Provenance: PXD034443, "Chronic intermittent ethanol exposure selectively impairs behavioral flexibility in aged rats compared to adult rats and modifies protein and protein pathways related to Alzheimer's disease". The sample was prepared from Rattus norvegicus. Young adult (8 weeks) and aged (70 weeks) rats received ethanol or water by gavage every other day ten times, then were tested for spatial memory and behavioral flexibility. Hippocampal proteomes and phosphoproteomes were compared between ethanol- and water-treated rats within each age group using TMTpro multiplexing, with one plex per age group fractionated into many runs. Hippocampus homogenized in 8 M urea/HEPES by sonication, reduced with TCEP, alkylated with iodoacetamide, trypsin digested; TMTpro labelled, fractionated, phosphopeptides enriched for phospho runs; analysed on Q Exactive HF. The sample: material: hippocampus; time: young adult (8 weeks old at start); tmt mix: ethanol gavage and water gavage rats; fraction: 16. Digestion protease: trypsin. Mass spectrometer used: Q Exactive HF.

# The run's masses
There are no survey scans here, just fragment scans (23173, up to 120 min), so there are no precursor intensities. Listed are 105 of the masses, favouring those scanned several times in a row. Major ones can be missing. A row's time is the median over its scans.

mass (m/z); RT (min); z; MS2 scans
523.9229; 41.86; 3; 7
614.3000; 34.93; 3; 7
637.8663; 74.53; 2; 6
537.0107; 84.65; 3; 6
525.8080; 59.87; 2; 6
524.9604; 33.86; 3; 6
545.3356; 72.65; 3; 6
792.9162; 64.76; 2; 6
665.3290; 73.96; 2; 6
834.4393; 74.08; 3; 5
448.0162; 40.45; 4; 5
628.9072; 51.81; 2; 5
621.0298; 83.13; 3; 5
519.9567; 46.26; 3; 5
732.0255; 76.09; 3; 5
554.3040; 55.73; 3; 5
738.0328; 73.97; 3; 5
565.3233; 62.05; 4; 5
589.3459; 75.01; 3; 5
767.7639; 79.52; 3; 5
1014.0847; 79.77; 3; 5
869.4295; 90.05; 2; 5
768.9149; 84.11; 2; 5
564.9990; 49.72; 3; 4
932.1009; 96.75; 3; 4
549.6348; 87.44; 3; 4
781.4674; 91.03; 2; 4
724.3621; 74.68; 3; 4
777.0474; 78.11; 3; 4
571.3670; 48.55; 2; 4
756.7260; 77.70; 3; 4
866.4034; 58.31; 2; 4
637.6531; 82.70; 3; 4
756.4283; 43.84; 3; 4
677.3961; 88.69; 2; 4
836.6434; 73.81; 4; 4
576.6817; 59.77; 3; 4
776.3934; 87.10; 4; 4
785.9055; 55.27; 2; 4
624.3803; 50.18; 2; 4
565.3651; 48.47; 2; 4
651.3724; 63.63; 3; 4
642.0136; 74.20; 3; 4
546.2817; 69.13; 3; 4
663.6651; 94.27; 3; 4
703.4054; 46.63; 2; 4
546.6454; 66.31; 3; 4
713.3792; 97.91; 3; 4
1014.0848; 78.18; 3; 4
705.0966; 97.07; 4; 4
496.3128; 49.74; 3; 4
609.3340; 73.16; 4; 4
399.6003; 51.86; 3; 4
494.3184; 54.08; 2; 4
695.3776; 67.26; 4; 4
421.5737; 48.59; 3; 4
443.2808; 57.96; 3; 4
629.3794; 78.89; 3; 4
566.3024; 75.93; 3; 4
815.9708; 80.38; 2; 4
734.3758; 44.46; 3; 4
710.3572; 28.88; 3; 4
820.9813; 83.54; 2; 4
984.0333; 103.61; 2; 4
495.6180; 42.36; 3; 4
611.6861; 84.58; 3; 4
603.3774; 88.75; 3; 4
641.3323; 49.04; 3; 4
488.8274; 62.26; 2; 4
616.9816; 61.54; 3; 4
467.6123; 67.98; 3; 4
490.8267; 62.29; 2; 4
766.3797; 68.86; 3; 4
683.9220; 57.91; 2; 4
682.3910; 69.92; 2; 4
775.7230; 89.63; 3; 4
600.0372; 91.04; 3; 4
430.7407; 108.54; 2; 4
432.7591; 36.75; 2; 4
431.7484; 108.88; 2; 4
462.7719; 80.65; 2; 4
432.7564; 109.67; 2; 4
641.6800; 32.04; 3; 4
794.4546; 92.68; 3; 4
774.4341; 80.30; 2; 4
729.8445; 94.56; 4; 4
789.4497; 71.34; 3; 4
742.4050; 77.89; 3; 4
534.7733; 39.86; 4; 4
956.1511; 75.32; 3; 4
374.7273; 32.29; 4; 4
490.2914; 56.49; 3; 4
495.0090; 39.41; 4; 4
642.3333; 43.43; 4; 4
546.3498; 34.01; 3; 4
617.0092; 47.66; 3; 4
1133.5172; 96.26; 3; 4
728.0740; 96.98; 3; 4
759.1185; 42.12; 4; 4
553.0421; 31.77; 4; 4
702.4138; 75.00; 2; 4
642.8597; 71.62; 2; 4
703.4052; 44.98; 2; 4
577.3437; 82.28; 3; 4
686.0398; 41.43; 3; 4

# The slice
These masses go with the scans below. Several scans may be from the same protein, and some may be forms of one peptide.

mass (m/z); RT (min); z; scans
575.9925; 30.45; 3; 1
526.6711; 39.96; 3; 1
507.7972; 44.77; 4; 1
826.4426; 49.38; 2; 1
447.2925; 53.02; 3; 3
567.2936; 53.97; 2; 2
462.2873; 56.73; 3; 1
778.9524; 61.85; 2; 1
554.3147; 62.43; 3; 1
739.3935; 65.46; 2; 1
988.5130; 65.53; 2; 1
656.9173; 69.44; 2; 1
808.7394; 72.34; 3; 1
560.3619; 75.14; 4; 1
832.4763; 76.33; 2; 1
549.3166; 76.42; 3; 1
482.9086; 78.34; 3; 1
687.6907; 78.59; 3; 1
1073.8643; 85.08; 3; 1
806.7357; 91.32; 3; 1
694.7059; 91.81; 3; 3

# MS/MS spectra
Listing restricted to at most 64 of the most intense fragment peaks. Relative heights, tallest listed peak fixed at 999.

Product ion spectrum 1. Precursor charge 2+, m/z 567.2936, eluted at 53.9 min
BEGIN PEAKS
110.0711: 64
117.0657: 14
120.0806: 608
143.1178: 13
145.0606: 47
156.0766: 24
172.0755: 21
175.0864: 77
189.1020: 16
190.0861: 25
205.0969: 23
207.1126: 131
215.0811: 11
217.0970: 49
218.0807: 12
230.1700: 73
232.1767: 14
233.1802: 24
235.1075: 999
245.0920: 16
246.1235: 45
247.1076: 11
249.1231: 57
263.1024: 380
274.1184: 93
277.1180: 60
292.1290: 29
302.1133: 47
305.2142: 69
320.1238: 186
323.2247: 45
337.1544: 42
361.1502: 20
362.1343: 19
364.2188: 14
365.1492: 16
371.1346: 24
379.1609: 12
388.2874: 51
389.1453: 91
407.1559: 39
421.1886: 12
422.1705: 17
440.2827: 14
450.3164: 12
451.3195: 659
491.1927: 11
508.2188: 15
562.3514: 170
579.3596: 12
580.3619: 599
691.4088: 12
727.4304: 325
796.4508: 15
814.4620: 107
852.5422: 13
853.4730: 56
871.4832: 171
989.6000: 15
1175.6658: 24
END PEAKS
Assignment: DFGSFEK[+304.2071]
Conf.: firm
Other contenders: none
Explained peaks:
- int(GS-CO), 117.0657
- F immonium, 120.0806
- int(GS), 145.0606
- int(FG), 205.0969
- a2, 235.1075
- b2-H2O, 245.0920
- int(FE-CO), 249.1231
- b2, 263.1024
- int(FE), 277.1180
- a3, 292.1290
- b3-H2O, 302.1133
- intact tag, 305.2142
- b3, 320.1238
- a4, 379.1609
- b4-H2O, 389.1453
- b4, 407.1559
- y1, 451.3195
- y2-H2O, 562.3514
- y2, 580.3619
- y3, 727.4304
- y4-H2O, 796.4508
- y4, 814.4620
- y5-H2O, 853.4730
- y5, 871.4832

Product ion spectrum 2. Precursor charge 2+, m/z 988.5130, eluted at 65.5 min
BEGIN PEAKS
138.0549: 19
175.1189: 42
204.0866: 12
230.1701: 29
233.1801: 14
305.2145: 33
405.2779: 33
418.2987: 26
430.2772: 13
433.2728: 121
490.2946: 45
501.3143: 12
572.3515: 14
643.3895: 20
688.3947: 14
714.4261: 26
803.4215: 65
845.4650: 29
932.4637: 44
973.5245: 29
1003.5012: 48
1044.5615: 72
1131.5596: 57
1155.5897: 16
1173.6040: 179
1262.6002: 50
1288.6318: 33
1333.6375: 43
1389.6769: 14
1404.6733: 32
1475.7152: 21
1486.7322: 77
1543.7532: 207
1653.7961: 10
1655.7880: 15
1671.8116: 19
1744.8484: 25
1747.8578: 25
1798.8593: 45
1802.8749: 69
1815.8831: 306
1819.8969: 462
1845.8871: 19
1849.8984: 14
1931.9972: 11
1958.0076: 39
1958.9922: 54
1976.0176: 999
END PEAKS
Assignment: [+304.2071]-QGPTDEAQMAAAAALAR
Conf.: firm
Other contenders: none
Explained peaks:
- y1, 175.1189
- intact tag, 305.2145
- a1, 405.2779
- y4, 430.2772
- b1, 433.2728
- b2, 490.2946
- y5, 501.3143
- y6, 572.3515
- y7, 643.3895
- b4, 688.3947
- y8, 714.4261
- b5, 803.4215
- y9, 845.4650
- b6, 932.4637
- y10, 973.5245
- b7, 1003.5012
- y11, 1044.5615
- b8, 1131.5596
- y12-H2O, 1155.5897
- y12, 1173.6040
- b9, 1262.6002
- y13, 1288.6318
- b10, 1333.6375
- y14, 1389.6769
- b11, 1404.6733
- b12, 1475.7152
- y15, 1486.7322
- y16, 1543.7532
- parent, 1976.0176

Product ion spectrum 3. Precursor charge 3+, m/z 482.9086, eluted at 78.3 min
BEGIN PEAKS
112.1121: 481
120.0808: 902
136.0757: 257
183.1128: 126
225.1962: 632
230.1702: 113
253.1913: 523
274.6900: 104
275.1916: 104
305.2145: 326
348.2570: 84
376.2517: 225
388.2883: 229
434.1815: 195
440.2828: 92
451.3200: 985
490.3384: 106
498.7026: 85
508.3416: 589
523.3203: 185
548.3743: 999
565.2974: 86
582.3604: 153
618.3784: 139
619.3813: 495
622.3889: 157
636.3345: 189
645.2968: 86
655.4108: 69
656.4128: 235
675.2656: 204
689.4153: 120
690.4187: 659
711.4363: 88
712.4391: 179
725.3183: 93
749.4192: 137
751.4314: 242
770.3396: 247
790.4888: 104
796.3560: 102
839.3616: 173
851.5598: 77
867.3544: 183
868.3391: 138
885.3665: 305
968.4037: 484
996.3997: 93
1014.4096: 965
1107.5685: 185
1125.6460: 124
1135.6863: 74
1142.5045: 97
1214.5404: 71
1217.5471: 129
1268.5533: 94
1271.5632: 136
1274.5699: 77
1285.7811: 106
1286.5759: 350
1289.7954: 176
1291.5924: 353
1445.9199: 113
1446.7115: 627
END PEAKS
Assignment: not identified

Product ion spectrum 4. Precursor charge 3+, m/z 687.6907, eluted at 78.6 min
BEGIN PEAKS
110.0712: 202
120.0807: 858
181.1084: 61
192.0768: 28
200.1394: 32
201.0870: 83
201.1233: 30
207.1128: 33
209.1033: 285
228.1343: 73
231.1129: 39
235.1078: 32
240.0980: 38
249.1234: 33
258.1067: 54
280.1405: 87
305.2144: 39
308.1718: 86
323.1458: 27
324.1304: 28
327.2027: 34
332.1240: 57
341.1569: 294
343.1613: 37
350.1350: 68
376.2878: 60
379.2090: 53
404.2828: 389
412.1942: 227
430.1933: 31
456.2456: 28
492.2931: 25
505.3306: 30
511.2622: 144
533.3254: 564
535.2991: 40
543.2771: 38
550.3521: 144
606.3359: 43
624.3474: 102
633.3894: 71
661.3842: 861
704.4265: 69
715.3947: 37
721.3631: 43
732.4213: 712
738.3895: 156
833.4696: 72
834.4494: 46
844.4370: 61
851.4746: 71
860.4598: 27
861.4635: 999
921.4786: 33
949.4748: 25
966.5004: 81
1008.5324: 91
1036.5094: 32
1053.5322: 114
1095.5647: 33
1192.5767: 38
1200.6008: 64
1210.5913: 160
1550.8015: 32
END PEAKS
Assignment: [+304.2071]-VEQAEFSDLNLVAHAN
Conf.: firm
Other contenders: none
Explained peaks:
- H immonium, 110.0712
- F immonium, 120.0807
- int(AH-CO), 181.1084
- int(LN-CO), 200.1394
- int(AE), 201.0870
- int(FS-CO), 207.1128
- int(AH), 209.1033
- int(LN), 228.1343
- int(FS), 235.1078
- int(EQ-H2O), 240.0980
- int(EQ), 258.1067
- int(AHA), 280.1405
- intact tag, 305.2144
- int(VAH), 308.1718
- y3-H2O, 323.1458
- y3-NH3, 324.1304
- int(NLV), 327.2027
- int(FSD-H2O), 332.1240
- y3, 341.1569
- int(DLN), 343.1613
- int(FSD), 350.1350
- a1, 376.2878
- int(VAHA), 379.2090
- b1, 404.2828
- y4, 412.1942
- int(SDLN), 430.1933
- int(DLNL), 456.2456
- a2, 505.3306
- y5, 511.2622
- b2, 533.3254
- y6, 624.3474
- a3, 633.3894
- b3, 661.3842
- a4, 704.4265
- b4-NH3, 715.3947
- y7-NH3, 721.3631
- b4, 732.4213
- y7, 738.3895
- a5, 833.4696
- y8-NH3, 834.4494
- b5-NH3, 844.4370
- y8, 851.4746
- b5, 861.4635
- y9-NH3, 949.4748
- y9, 966.5004
- b6, 1008.5324
- y10-NH3, 1036.5094
- y10, 1053.5322
- b7, 1095.5647
- b8-H2O, 1192.5767
- y11, 1200.6008
- b8, 1210.5913
- b11, 1550.8015

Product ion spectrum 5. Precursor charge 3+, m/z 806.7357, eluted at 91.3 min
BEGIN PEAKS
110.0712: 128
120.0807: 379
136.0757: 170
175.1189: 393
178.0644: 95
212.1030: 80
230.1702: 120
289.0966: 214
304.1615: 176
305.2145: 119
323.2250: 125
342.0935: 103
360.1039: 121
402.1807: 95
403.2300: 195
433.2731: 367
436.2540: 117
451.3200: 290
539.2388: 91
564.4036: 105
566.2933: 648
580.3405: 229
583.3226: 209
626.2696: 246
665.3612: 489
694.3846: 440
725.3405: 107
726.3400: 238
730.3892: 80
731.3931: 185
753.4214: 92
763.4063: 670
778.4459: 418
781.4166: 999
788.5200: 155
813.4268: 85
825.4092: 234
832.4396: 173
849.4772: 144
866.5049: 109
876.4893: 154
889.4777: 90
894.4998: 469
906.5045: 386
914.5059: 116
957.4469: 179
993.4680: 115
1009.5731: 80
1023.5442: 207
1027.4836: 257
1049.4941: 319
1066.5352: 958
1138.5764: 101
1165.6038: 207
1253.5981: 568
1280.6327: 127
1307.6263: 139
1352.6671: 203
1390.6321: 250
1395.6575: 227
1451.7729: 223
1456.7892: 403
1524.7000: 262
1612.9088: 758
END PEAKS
Assignment: [+304.2071]-QFNSIEDDVC[+57.0215]QLVYVER
Conf.: firm
Other contenders: none
Explained peaks:
- F immonium, 120.0807
- Y immonium, 136.0757
- y1, 175.1189
- int(C[+57.0215]Q), 289.0966
- y2, 304.1615
- intact tag, 305.2145
- int(EDD-H2O), 342.0935
- int(EDD), 360.1039
- int(C[+57.0215]QL), 402.1807
- y3, 403.2300
- b1, 433.2731
- y4, 566.2933
- b2, 580.3405
- y5, 665.3612
- b3, 694.3846
- a4, 753.4214
- b4-H2O, 763.4063
- y6, 778.4459
- b4, 781.4166
- a5, 866.5049
- b5-H2O, 876.4893
- y7-NH3, 889.4777
- b5, 894.4998
- y7, 906.5045
- y16^2, 993.4680
- b6, 1023.5442
- y8, 1066.5352
- b7, 1138.5764
- y9, 1165.6038
- b8, 1253.5981
- y10, 1280.6327
- b9, 1352.6671
- y11, 1395.6575
- y12, 1524.7000
Likely also present: [+304.2071]-MFFTC[+57.0215]GPNEAMVVSGFC[+57.0215]R (3+), giving y4 539.2388, b2 583.3226, y5 626.2696, y6 725.3405, b3 730.3892

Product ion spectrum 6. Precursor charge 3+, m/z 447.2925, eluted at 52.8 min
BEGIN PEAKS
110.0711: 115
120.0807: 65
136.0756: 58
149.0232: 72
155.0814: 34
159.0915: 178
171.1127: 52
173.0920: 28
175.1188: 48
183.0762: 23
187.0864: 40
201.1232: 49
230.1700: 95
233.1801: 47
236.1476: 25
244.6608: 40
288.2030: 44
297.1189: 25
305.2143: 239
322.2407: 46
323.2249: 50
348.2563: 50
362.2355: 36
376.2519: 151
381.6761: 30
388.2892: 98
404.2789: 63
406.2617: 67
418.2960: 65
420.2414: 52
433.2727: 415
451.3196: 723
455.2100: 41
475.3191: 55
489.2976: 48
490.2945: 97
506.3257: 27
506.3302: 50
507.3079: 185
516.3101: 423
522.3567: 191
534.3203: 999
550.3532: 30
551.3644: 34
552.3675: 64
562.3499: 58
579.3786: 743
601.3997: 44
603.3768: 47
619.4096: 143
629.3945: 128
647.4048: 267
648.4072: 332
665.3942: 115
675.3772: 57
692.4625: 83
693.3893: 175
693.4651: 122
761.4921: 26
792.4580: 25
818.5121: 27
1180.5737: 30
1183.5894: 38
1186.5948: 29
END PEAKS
Assignment: [+304.2071]-QTLLGAK[+304.2071] at M+1
Conf.: firm
Other contenders: none
Explained peaks:
- int(LG), 171.1127
- intact tag, 305.2143
- b1, 433.2727
- y1, 451.3196
- a2, 506.3257
- b2-H2O, 516.3101
- y2, 522.3567
- b2, 534.3203
- y3-NH3, 562.3499
- y3, 579.3786
- a3, 619.4096
- b3-H2O, 629.3945
- b3, 647.4048
- b3 isotope, 648.4072
- y4, 692.4625
- y4 isotope, 693.4651

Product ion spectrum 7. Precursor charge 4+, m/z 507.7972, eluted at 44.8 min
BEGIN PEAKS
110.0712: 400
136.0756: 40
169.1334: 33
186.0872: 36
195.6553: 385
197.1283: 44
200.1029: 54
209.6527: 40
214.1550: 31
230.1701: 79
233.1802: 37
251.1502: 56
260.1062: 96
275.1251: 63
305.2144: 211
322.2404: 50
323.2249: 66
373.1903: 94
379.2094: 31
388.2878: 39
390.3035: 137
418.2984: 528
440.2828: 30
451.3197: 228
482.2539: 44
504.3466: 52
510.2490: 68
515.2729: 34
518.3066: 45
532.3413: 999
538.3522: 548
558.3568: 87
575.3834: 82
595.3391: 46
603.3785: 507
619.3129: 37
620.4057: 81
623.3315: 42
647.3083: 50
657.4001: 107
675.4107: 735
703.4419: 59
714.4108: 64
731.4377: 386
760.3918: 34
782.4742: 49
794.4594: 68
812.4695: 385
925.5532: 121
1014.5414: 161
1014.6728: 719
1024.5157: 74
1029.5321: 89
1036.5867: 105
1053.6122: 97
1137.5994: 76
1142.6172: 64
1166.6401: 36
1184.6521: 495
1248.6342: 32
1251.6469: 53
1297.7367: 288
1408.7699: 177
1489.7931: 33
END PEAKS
Assignment: [+304.2071]-INAQIMQLHHSK[+304.2071]
Conf.: firm
Other contenders: none
Explained peaks:
- H immonium, 110.0712
- int(NA), 186.0872
- int(AQ), 200.1029
- int(LH), 251.1502
- int(MQ), 260.1062
- int(HH), 275.1251
- intact tag, 305.2144
- int(QIM), 373.1903
- int(QLH), 379.2094
- a1, 390.3035
- b1, 418.2984
- y1, 451.3197
- a2, 504.3466
- int(MQLH), 510.2490
- y6-H2O^2, 518.3066
- b2, 532.3413
- y2, 538.3522
- a3, 575.3834
- b3, 603.3785
- y3-H2O, 657.4001
- y3, 675.4107
- a4, 703.4419
- b4-NH3, 714.4108
- b4, 731.4377
- y4-H2O, 794.4594
- y4, 812.4695
- y5, 925.5532
- y6-NH3, 1036.5867
- y6, 1053.6122
- y7-H2O, 1166.6401
- y7, 1184.6521
- y8, 1297.7367
- y9-NH3, 1408.7699

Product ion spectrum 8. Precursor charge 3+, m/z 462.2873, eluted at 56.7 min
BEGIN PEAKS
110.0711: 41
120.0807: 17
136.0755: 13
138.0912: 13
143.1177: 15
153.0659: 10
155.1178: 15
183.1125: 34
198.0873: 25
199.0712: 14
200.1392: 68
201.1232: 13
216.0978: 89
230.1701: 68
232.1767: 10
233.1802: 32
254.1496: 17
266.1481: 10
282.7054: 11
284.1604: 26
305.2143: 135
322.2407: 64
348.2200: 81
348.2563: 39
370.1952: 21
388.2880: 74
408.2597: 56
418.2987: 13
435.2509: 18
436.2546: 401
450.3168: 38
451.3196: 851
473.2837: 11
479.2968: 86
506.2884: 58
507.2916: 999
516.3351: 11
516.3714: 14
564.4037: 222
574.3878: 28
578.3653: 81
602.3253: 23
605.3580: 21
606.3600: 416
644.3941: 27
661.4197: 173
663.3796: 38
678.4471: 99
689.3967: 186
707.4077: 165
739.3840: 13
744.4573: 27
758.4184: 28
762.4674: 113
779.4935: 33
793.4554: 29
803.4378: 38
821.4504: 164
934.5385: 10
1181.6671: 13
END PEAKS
Assignment: [+304.2071]-MAVTNLK[+304.2071]
Conf.: firm
Other contenders: none
Explained peaks:
- int(VT-H2O), 183.1125
- int(TN-H2O), 198.0873
- int(VT), 201.1232
- int(TN), 216.0978
- y2^2, 282.7054
- intact tag, 305.2143
- a1, 408.2597
- b1, 436.2546
- y1, 451.3196
- a2, 479.2968
- b2, 507.2916
- y2, 564.4037
- a3, 578.3653
- b3, 606.3600
- y3-NH3, 661.4197
- y3, 678.4471
- b4-H2O, 689.3967
- b4, 707.4077
- y4-NH3, 762.4674
- y4, 779.4935
- a5, 793.4554
- b5-H2O, 803.4378
- b5, 821.4504
- b6, 934.5385

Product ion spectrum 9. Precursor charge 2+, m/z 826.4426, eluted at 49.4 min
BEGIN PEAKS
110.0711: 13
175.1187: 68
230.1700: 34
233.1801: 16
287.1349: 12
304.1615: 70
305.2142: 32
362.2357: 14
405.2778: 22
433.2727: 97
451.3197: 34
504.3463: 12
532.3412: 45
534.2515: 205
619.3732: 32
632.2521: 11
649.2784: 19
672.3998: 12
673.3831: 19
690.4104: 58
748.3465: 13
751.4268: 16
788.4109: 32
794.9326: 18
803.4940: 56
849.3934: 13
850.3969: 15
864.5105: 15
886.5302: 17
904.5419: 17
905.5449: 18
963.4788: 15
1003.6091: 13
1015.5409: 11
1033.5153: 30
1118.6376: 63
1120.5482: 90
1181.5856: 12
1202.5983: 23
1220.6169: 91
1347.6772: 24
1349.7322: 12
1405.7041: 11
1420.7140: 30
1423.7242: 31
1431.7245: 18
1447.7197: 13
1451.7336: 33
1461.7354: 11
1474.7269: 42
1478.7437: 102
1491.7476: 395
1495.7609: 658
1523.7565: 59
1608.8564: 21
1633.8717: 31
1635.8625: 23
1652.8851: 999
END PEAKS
Assignment: [+304.2071]-QVSALTVDTEER
Conf.: firm
Other contenders: none
Explained peaks:
- y1, 175.1187
- y2-NH3, 287.1349
- y2, 304.1615
- intact tag, 305.2142
- a1, 405.2778
- b1, 433.2727
- a2, 504.3463
- b2, 532.3412
- y4, 534.2515
- b3, 619.3732
- y5-NH3, 632.2521
- y5, 649.2784
- b4-H2O, 672.3998
- b4-NH3, 673.3831
- b4, 690.4104
- y6, 748.3465
- b5, 803.4940
- y7, 849.3934
- b6-H2O, 886.5302
- b6, 904.5419
- b6 isotope, 905.5449
- b7, 1003.6091
- y9, 1033.5153
- b8, 1118.6376
- y10, 1120.5482
- y11-NH3, 1202.5983

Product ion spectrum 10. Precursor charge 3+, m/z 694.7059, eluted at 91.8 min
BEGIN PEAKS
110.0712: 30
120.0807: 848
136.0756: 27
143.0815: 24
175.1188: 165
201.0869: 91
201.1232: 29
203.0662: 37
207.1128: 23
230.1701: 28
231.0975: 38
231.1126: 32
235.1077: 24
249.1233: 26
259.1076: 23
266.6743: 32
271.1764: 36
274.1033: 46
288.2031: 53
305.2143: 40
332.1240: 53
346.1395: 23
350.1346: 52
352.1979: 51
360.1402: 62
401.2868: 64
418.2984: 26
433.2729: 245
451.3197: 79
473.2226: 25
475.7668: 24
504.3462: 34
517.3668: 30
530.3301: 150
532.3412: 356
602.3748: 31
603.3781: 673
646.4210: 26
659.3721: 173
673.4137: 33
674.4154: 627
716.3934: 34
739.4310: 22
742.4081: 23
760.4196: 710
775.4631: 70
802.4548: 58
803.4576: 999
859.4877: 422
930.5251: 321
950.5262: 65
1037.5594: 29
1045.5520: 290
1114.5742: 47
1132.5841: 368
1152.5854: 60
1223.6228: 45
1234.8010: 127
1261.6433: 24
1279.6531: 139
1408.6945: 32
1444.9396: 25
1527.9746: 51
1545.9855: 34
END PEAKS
Assignment: [+304.2071]-QVAAEFSDAVTEEILR
Conf.: firm
Other contenders: none
Explained peaks:
- F immonium, 120.0807
- int(AA), 143.0815
- y1, 175.1188
- int(AE), 201.0869
- int(VT), 201.1232
- int(SD), 203.0662
- int(FS-CO), 207.1128
- int(TE), 231.0975
- int(FS), 235.1077
- y2-NH3, 271.1764
- int(SDA), 274.1033
- y2, 288.2031
- intact tag, 305.2143
- int(FSD-H2O), 332.1240
- int(FSD), 350.1346
- int(TEE), 360.1402
- y3, 401.2868
- b1, 433.2729
- int(TEEI), 473.2226
- a2, 504.3462
- y4, 530.3301
- b2, 532.3412
- b3, 603.3781
- a4, 646.4210
- y5, 659.3721
- b4, 674.4154
- y6-H2O, 742.4081
- y6, 760.4196
- a5, 775.4631
- b5, 803.4576
- y7, 859.4877
- y8, 930.5251
- b6, 950.5262
- b7, 1037.5594
- y9, 1045.5520
- y10-H2O, 1114.5742
- y10, 1132.5841
- b8, 1152.5854
- b9, 1223.6228
- y11-H2O, 1261.6433
- y11, 1279.6531
- y12, 1408.6945

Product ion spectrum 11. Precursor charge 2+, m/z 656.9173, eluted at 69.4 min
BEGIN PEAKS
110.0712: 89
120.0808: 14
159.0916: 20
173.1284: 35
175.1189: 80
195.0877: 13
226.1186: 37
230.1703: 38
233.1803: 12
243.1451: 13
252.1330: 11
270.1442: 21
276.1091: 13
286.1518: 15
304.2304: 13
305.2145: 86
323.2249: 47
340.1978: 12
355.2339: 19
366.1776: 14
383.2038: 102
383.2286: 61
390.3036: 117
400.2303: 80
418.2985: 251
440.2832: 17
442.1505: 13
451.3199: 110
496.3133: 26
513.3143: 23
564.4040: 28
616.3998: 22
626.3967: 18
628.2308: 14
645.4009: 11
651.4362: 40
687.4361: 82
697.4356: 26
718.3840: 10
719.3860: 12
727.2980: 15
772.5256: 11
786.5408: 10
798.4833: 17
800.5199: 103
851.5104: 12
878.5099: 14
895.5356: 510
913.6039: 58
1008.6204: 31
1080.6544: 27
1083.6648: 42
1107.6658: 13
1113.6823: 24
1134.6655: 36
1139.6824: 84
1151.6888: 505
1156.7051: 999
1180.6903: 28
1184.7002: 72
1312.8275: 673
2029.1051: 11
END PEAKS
Assignment: [+304.2071]-LPTAIIPQR
Conf.: firm
Other contenders: none
Explained peaks:
- y1, 175.1189
- int(PTA-H2O), 252.1330
- int(PTA), 270.1442
- y2-NH3, 286.1518
- intact tag, 305.2145
- y3-NH3, 383.2038
- int(PTAI), 383.2286
- a1, 390.3036
- y3, 400.2303
- b1, 418.2985
- int(PTAII), 496.3133
- y4, 513.3143
- b3, 616.3998
- y5, 626.3967
- b4, 687.4361
- y6, 697.4356
- a5, 772.5256
- y7, 798.4833
- b5, 800.5199
- y8-NH3, 878.5099
- y8, 895.5356
- b6, 913.6039
- parent, 1312.8275

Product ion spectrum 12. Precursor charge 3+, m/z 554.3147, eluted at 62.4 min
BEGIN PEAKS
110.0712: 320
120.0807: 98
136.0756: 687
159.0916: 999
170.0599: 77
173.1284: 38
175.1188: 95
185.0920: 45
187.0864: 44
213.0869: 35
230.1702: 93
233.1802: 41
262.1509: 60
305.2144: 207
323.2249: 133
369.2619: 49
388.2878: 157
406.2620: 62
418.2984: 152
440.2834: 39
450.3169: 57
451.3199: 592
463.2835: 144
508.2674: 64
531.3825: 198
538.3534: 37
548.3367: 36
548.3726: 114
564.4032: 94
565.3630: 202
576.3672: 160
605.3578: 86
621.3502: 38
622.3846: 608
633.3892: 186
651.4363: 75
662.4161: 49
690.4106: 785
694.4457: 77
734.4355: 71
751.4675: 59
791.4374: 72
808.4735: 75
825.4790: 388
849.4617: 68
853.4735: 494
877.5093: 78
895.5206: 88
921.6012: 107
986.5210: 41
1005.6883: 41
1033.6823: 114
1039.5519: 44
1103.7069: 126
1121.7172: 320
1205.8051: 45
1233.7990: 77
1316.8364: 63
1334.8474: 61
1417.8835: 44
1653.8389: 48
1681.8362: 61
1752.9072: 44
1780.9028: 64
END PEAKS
Assignment: [+304.2071]-TGLGGYWGNK[+304.2071]
Conf.: firm
Other contenders: none
Explained peaks:
- Y immonium, 136.0756
- W immonium, 159.0916
- intact tag, 305.2144
- b1, 406.2620
- y1, 451.3199
- b2, 463.2835
- y2-NH3, 548.3367
- a3, 548.3726
- y2, 565.3630
- b3, 576.3672
- y3-NH3, 605.3578
- y3, 622.3846
- b4, 633.3892
- a5, 662.4161
- b5, 690.4106
- y4-NH3, 791.4374
- a6, 825.4790
- b6, 853.4735
- b7, 1039.5519

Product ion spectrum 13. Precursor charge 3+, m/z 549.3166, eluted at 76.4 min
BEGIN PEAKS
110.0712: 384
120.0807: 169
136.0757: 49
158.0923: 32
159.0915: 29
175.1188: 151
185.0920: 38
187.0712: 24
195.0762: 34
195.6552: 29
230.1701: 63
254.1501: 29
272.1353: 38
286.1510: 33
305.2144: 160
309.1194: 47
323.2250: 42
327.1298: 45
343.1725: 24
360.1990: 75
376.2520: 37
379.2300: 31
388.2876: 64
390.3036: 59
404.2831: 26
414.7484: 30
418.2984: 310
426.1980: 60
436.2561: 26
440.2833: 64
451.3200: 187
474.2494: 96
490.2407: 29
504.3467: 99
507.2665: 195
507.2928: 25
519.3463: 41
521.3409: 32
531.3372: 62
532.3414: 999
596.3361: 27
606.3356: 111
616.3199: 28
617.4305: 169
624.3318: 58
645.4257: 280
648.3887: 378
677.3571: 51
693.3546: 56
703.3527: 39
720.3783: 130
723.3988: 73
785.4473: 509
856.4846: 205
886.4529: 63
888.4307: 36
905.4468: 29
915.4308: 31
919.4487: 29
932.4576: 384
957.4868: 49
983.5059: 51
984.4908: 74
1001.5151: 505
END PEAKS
Assignment: [+304.2071]-LNIPT[-18.0106]TNVFANR
Conf.: tentative
Other contenders: [+304.2071]-LNIPTT[-18.0106]NVFANR - tentative
The site of the modification is ambiguous.
Explained peaks for the leading candidate:
- F immonium, 120.0807
- y1-NH3, 158.0923
- y1, 175.1188
- int(T[-18.0106]T), 185.0920
- y2-NH3, 272.1353
- intact tag, 305.2144
- y3-NH3, 343.1725
- y3, 360.1990
- a1, 390.3036
- b1, 418.2984
- y4-NH3, 490.2407
- a2, 504.3467
- y4, 507.2665
- b2, 532.3414
- y5, 606.3356
- a3, 617.4305
- b3, 645.4257
- y6-NH3, 703.3527
- y6, 720.3783
- y8-H2O, 886.4529
- y9-H2O, 983.5059
- y9-NH3, 984.4908
- y9, 1001.5151

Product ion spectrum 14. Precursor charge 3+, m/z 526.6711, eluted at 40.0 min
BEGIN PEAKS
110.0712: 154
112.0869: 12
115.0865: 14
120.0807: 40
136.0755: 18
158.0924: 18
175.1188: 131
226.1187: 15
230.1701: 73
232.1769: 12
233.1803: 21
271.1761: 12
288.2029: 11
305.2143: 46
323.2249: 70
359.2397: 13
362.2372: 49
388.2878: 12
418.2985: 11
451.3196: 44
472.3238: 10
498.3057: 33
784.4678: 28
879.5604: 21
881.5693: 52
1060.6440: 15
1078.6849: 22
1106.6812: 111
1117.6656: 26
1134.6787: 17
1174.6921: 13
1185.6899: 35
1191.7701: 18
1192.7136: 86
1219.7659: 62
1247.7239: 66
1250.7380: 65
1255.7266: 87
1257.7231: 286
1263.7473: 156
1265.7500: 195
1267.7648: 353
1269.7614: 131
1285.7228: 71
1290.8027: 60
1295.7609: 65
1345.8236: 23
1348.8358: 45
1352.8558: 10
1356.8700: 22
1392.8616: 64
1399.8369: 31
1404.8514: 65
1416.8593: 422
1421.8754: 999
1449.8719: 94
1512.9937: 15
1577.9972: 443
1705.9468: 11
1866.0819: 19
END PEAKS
Assignment: [+304.2071]-GK[+304.2071]SPQLALR
Conf.: good
Other contenders: none
Explained peaks:
- R-NH3 immonium, 112.0869
- y1-NH3, 158.0924
- y1, 175.1188
- y2-NH3, 271.1761
- y2, 288.2029
- intact tag, 305.2143
- y3, 359.2397
- b1, 362.2372
- y4, 472.3238
- y7, 784.4678
- b3, 881.5693
- a5, 1078.6849
- b5, 1106.6812
- a6, 1191.7701
- b6, 1219.7659
- b7, 1290.8027
- parent, 1577.9972

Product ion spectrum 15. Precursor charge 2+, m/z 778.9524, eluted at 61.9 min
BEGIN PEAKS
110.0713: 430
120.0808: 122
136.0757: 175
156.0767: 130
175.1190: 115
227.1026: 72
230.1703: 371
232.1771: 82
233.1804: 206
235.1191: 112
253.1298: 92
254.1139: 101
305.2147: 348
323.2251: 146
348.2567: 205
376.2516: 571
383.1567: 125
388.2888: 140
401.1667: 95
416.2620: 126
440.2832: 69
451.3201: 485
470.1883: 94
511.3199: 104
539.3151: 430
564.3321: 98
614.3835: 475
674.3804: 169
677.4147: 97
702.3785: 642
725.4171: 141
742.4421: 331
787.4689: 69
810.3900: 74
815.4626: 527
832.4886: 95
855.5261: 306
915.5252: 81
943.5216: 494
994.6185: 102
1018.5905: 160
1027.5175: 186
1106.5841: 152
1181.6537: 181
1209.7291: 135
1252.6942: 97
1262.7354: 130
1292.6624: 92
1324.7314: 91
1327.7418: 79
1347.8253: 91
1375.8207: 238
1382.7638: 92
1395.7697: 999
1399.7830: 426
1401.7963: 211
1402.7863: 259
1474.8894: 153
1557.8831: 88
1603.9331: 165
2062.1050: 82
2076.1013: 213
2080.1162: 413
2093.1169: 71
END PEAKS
Assignment: [+304.2071]-AYYLQYK[+304.2071]
Conf.: firm
Other contenders: none
Explained peaks:
- Y immonium, 136.0757
- intact tag, 305.2147
- a1, 348.2567
- b1, 376.2516
- y1, 451.3201
- a2, 511.3199
- b2, 539.3151
- y2, 614.3835
- a3, 674.3804
- b3, 702.3785
- y3-NH3, 725.4171
- y3, 742.4421
- a4, 787.4689
- b4, 815.4626
- y4, 855.5261
- a5, 915.5252
- b5, 943.5216
- y5, 1018.5905
- b6, 1106.5841
- y6, 1181.6537

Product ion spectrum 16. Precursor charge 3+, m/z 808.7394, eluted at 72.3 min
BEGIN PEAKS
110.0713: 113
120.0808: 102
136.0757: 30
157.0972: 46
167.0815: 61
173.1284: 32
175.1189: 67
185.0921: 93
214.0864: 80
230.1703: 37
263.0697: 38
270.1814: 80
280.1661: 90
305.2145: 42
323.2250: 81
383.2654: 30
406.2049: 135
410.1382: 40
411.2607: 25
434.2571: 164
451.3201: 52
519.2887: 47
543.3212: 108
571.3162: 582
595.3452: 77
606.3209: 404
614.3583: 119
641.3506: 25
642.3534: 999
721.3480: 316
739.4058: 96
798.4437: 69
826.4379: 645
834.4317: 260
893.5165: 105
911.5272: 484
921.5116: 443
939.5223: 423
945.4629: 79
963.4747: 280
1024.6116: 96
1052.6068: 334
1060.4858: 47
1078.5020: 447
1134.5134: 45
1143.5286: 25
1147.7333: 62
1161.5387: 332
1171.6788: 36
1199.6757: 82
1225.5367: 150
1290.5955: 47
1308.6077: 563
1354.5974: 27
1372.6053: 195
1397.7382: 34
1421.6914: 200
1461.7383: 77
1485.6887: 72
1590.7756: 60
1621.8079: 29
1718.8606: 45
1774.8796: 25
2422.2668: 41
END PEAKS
Assignment: [+304.2071]-EHAPSIIFM[+15.9949]DEIDSIGSSR
Conf.: firm
Other contenders: none
Explained peaks:
- H immonium, 110.0713
- F immonium, 120.0808
- int(PS-CO), 157.0972
- int(PS-H2O), 167.0815
- y1, 175.1189
- int(PS), 185.0921
- int(M[+15.9949]D), 263.0697
- intact tag, 305.2145
- y4, 406.2049
- int(FM[+15.9949]D), 410.1382
- int(PSII), 411.2607
- b1, 434.2571
- y5, 519.2887
- a2, 543.3212
- b2, 571.3162
- y6, 606.3209
- a3, 614.3583
- b3, 642.3534
- y7, 721.3480
- b4, 739.4058
- a5, 798.4437
- b5, 826.4379
- y8, 834.4317
- a6, 911.5272
- b6-H2O, 921.5116
- b6, 939.5223
- y9-H2O, 945.4629
- y9, 963.4747
- a7, 1024.6116
- b7, 1052.6068
- y10-H2O, 1060.4858
- y10, 1078.5020
- y11-CH4SO, 1161.5387
- a8, 1171.6788
- b8, 1199.6757
- y11, 1225.5367
- y12-CH4SO, 1308.6077
- y12-H2O, 1354.5974
- y12, 1372.6053
- b10-CH4SO, 1397.7382
- y13-CH4SO, 1421.6914
- b10, 1461.7383
- y13, 1485.6887
- b11, 1590.7756
- y15-CH4SO, 1621.8079
- y16-CH4SO, 1718.8606

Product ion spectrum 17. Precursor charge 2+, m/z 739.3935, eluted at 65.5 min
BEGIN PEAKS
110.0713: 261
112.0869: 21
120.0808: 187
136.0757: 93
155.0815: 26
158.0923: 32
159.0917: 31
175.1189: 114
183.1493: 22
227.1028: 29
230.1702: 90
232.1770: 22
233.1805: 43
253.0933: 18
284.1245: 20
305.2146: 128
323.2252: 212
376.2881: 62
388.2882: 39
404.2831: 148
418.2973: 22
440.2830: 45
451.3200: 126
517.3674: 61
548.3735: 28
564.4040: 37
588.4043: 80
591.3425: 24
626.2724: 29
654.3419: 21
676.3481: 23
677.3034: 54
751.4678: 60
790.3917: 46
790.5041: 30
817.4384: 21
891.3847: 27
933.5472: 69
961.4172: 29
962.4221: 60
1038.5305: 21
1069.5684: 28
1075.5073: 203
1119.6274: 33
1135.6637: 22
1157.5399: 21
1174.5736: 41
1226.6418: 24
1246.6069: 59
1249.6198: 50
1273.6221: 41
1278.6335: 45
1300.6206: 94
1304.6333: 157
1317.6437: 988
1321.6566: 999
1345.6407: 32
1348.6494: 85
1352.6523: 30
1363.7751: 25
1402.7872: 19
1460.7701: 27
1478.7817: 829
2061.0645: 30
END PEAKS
Assignment: [+304.2071]-VLAYTGC[+57.0215]FSR
Conf.: good
Other contenders: none
Explained peaks:
- R-NH3 immonium, 112.0869
- F immonium, 120.0808
- Y immonium, 136.0757
- y1-NH3, 158.0923
- y1, 175.1189
- intact tag, 305.2146
- a1, 376.2881
- b1, 404.2831
- b2, 517.3674
- b3, 588.4043
- y5, 626.2724
- b4, 751.4678
- y8, 961.4172
- b7, 1069.5684

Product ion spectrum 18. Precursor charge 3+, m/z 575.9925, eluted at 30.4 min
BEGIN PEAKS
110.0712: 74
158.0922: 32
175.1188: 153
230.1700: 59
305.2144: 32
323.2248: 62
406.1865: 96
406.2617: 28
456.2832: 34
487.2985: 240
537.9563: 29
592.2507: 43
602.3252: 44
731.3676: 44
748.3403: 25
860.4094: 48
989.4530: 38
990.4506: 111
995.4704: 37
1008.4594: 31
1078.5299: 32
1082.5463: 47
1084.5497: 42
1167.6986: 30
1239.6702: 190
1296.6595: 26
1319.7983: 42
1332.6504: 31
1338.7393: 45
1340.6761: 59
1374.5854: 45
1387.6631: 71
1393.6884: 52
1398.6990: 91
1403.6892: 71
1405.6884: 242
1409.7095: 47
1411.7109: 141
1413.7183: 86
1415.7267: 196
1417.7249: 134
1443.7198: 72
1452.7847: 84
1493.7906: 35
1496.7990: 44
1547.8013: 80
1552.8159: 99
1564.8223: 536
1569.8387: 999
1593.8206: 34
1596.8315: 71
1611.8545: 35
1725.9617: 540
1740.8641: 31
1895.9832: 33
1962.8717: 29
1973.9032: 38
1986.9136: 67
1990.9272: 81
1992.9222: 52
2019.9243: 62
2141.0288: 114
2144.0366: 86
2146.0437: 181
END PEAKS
Assignment: [+304.2071]-K[+304.2071]EEEDVNVR
Conf.: good
Other contenders: none
Explained peaks:
- y1-NH3, 158.0922
- y1, 175.1188
- intact tag, 305.2144
- y4, 487.2985
- y5, 602.3252
- y6, 731.3676
- y7, 860.4094
- y8, 989.4530
- b5, 1239.6702
- b6, 1338.7393
- b7, 1452.7847
- parent, 1725.9617

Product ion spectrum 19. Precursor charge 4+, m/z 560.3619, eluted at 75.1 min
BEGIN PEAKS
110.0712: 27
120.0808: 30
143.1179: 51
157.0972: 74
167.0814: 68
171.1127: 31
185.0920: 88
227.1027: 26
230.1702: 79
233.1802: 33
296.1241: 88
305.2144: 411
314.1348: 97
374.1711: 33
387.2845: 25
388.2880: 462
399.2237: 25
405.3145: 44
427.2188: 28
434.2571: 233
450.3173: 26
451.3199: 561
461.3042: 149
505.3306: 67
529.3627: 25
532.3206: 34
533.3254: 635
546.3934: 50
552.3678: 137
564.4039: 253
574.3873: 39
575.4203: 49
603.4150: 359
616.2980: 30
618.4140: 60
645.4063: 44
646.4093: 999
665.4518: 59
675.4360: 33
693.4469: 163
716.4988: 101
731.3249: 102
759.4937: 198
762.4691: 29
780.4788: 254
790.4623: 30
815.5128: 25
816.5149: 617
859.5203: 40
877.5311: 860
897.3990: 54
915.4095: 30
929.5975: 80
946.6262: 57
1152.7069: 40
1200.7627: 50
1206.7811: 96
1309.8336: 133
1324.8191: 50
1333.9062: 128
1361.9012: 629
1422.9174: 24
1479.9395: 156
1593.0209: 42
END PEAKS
Assignment: [+304.2071]-EVLLGLK[+304.2071]PSEIK[+304.2071]
Conf.: firm
Other contenders: none
Explained peaks:
- int(LG-CO), 143.1179
- int(PS-CO), 157.0972
- int(PS-H2O), 167.0814
- int(LG), 171.1127
- int(PS), 185.0920
- int(PSE-H2O), 296.1241
- intact tag, 305.2144
- int(PSE), 314.1348
- int(PSEI), 427.2188
- b1, 434.2571
- y1, 451.3199
- a2, 505.3306
- b2, 533.3254
- y2-H2O, 546.3934
- y2, 564.4039
- int(GLK[+304.2071]), 603.4150
- a3, 618.4140
- b3, 646.4093
- y3-H2O, 675.4360
- y3, 693.4469
- int(LGLK[+304.2071]), 716.4988
- b4, 759.4937
- y4-H2O, 762.4691
- y4, 780.4788
- b5, 816.5149
- y5-H2O, 859.5203
- y5, 877.5311
- b6, 929.5975
- y6, 1309.8336
- a7, 1333.9062
- b7, 1361.9012
- y7, 1422.9174
- y8, 1479.9395
- y9, 1593.0209

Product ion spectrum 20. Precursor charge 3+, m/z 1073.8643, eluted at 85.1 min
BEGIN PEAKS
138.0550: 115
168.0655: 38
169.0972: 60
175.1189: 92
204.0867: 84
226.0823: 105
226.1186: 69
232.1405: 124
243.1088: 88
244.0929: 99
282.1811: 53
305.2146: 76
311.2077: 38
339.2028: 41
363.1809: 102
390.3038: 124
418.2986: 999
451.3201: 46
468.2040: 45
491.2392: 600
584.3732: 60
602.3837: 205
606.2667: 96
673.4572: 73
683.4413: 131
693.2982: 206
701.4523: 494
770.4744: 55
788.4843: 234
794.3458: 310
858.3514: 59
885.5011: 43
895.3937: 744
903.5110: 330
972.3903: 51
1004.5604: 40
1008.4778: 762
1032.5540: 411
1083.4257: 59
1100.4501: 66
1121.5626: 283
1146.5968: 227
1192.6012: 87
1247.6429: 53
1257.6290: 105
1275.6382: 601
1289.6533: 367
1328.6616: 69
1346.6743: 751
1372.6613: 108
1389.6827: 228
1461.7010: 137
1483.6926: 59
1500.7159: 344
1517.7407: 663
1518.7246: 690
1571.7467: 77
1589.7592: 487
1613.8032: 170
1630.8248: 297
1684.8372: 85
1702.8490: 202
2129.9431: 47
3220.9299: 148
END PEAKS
Assignment: [+304.2071]-LPSVSDENENQLAGDGPALLTTSDGAMGR
Conf.: firm
Other contenders: none
Explained peaks:
- int(PA), 169.0972
- y1, 175.1189
- int(EN-H2O), 226.0823
- int(GPA), 226.1186
- y2, 232.1405
- int(NQ), 243.1088
- int(EN), 244.0929
- int(PAL), 282.1811
- intact tag, 305.2146
- int(GPAL), 339.2028
- y3, 363.1809
- a1, 390.3038
- b1, 418.2986
- y5, 491.2392
- b3-H2O, 584.3732
- b3, 602.3837
- y6, 606.2667
- a4, 673.4572
- b4-H2O, 683.4413
- y7, 693.2982
- b4, 701.4523
- b5-H2O, 770.4744
- b5, 788.4843
- y8, 794.3458
- b6-H2O, 885.5011
- y9, 895.3937
- b6, 903.5110
- a7, 1004.5604
- y10, 1008.4778
- b7, 1032.5540
- y11, 1121.5626
- b8, 1146.5968
- y12, 1192.6012
- a9, 1247.6429
- b9-H2O, 1257.6290
- b9, 1275.6382
- y13, 1289.6533
- y14-H2O, 1328.6616
- y14, 1346.6743
- b10-NH3, 1372.6613
- b10, 1389.6827
- y15, 1461.7010
- b11-NH3, 1500.7159
- b11, 1517.7407
- y16, 1518.7246
- y17-H2O, 1571.7467
- y17, 1589.7592
- b12-NH3, 1613.8032
- b12, 1630.8248
- b13-NH3, 1684.8372
- y18, 1702.8490

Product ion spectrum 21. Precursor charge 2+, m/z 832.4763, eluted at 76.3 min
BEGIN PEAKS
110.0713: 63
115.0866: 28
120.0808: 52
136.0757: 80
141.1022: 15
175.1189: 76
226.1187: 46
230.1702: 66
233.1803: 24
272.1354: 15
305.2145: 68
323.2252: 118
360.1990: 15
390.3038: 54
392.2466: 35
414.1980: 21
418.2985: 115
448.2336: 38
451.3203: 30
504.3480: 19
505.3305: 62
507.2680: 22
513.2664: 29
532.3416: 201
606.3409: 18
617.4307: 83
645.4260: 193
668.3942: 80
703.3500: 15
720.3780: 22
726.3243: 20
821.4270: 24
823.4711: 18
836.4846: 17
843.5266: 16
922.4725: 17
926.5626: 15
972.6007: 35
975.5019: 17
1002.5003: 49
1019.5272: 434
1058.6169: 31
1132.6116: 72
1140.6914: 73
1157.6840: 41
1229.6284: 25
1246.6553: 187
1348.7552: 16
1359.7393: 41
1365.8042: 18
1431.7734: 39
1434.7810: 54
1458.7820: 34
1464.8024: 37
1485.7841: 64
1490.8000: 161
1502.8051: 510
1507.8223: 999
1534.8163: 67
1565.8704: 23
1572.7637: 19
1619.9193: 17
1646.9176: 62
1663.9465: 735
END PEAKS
Assignment: [+304.2071]-LNIPTTNVFANR
Conf.: firm
Other contenders: none
Explained peaks:
- F immonium, 120.0808
- y1, 175.1189
- y2-NH3, 272.1354
- intact tag, 305.2145
- y3, 360.1990
- a1, 390.3038
- int(PTTN), 414.1980
- b1, 418.2985
- a2, 504.3480
- y4, 507.2680
- int(PTTNV), 513.2664
- b2, 532.3416
- y5, 606.3409
- a3, 617.4307
- b3, 645.4260
- y6-NH3, 703.3500
- y6, 720.3780
- y7, 821.4270
- parent-H2O^2, 823.4711
- b5, 843.5266
- y8, 922.4725
- b6-H2O, 926.5626
- y9-NH3, 1002.5003
- y9, 1019.5272
- b7, 1058.6169
- y10, 1132.6116
- b8, 1157.6840
- y11-NH3, 1229.6284
- y11, 1246.6553
- parent, 1663.9465

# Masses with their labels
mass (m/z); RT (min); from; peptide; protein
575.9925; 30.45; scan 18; [+304.2071]-K[+304.2071]EEEDVNVR; Arhgef12
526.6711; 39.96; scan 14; [+304.2071]-GK[+304.2071]SPQLALR; Ubxn6
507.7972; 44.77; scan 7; [+304.2071]-INAQIMQLHHSK[+304.2071]; Sod2
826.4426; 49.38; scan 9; [+304.2071]-QVSALTVDTEER; Eif4g3
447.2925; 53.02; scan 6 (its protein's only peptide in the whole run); [+304.2071]-QTLLGAK[+304.2071] at M+1; Arhgap21 (rests on one peptide)
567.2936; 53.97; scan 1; DFGSFEK[+304.2071]; Sod2
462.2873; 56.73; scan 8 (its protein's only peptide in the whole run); [+304.2071]-MAVTNLK[+304.2071]; Exoc2 (rests on one peptide)
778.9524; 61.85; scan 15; [+304.2071]-AYYLQYK[+304.2071]; Sod2
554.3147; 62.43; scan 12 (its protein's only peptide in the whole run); [+304.2071]-TGLGGYWGNK[+304.2071]; Inpp5j (rests on one peptide)
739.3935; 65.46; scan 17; [+304.2071]-VLAYTGC[+57.0215]FSR; Usp32
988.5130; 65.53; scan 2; [+304.2071]-QGPTDEAQMAAAAALAR; Ubxn6
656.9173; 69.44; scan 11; [+304.2071]-LPTAIIPQR; Lnpep
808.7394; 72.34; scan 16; [+304.2071]-EHAPSIIFM[+15.9949]DEIDSIGSSR; Psmc5
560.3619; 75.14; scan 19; [+304.2071]-EVLLGLK[+304.2071]PSEIK[+304.2071]; Arhgef12
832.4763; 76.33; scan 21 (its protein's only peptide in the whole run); [+304.2071]-LNIPTTNVFANR; Psph (rests on one peptide)
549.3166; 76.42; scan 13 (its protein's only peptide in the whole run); [+304.2071]-LNIPT[-18.0106]TNVFANR (site uncertain); Psph (rests on one peptide)
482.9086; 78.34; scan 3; no label; -
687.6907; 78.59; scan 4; [+304.2071]-VEQAEFSDLNLVAHAN; Syn1
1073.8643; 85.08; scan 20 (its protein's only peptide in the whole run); [+304.2071]-LPSVSDENENQLAGDGPALLTTSDGAMGR; Cnst (rests on one peptide)
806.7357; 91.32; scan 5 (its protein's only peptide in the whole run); [+304.2071]-QFNSIEDDVC[+57.0215]QLVYVER; Brap (rests on one peptide)
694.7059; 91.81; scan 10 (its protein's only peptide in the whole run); [+304.2071]-QVAAEFSDAVTEEILR; Ogfod1 (rests on one peptide)

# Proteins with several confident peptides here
- Scans 1, 7 and 15: 3 peptides of Superoxide dismutase [Mn], mitochondrial (Sod2, P07895). These scans cover residues 42-53, 124-130 and 188-194 of its 222 residues.
- Scans 2 and 14: 2 peptides of UBX domain protein 6 (Ubxn6, A0A0G2K012). These scans cover residues 117-125 and 129-145 of its 524 residues.
- Scans 18 and 19: 2 peptides of Rho guanine nucleotide exchange factor 12 (Arhgef12, Q5BMA6). These scans cover residues 776-787 and 1405-1413 of its 1546 residues.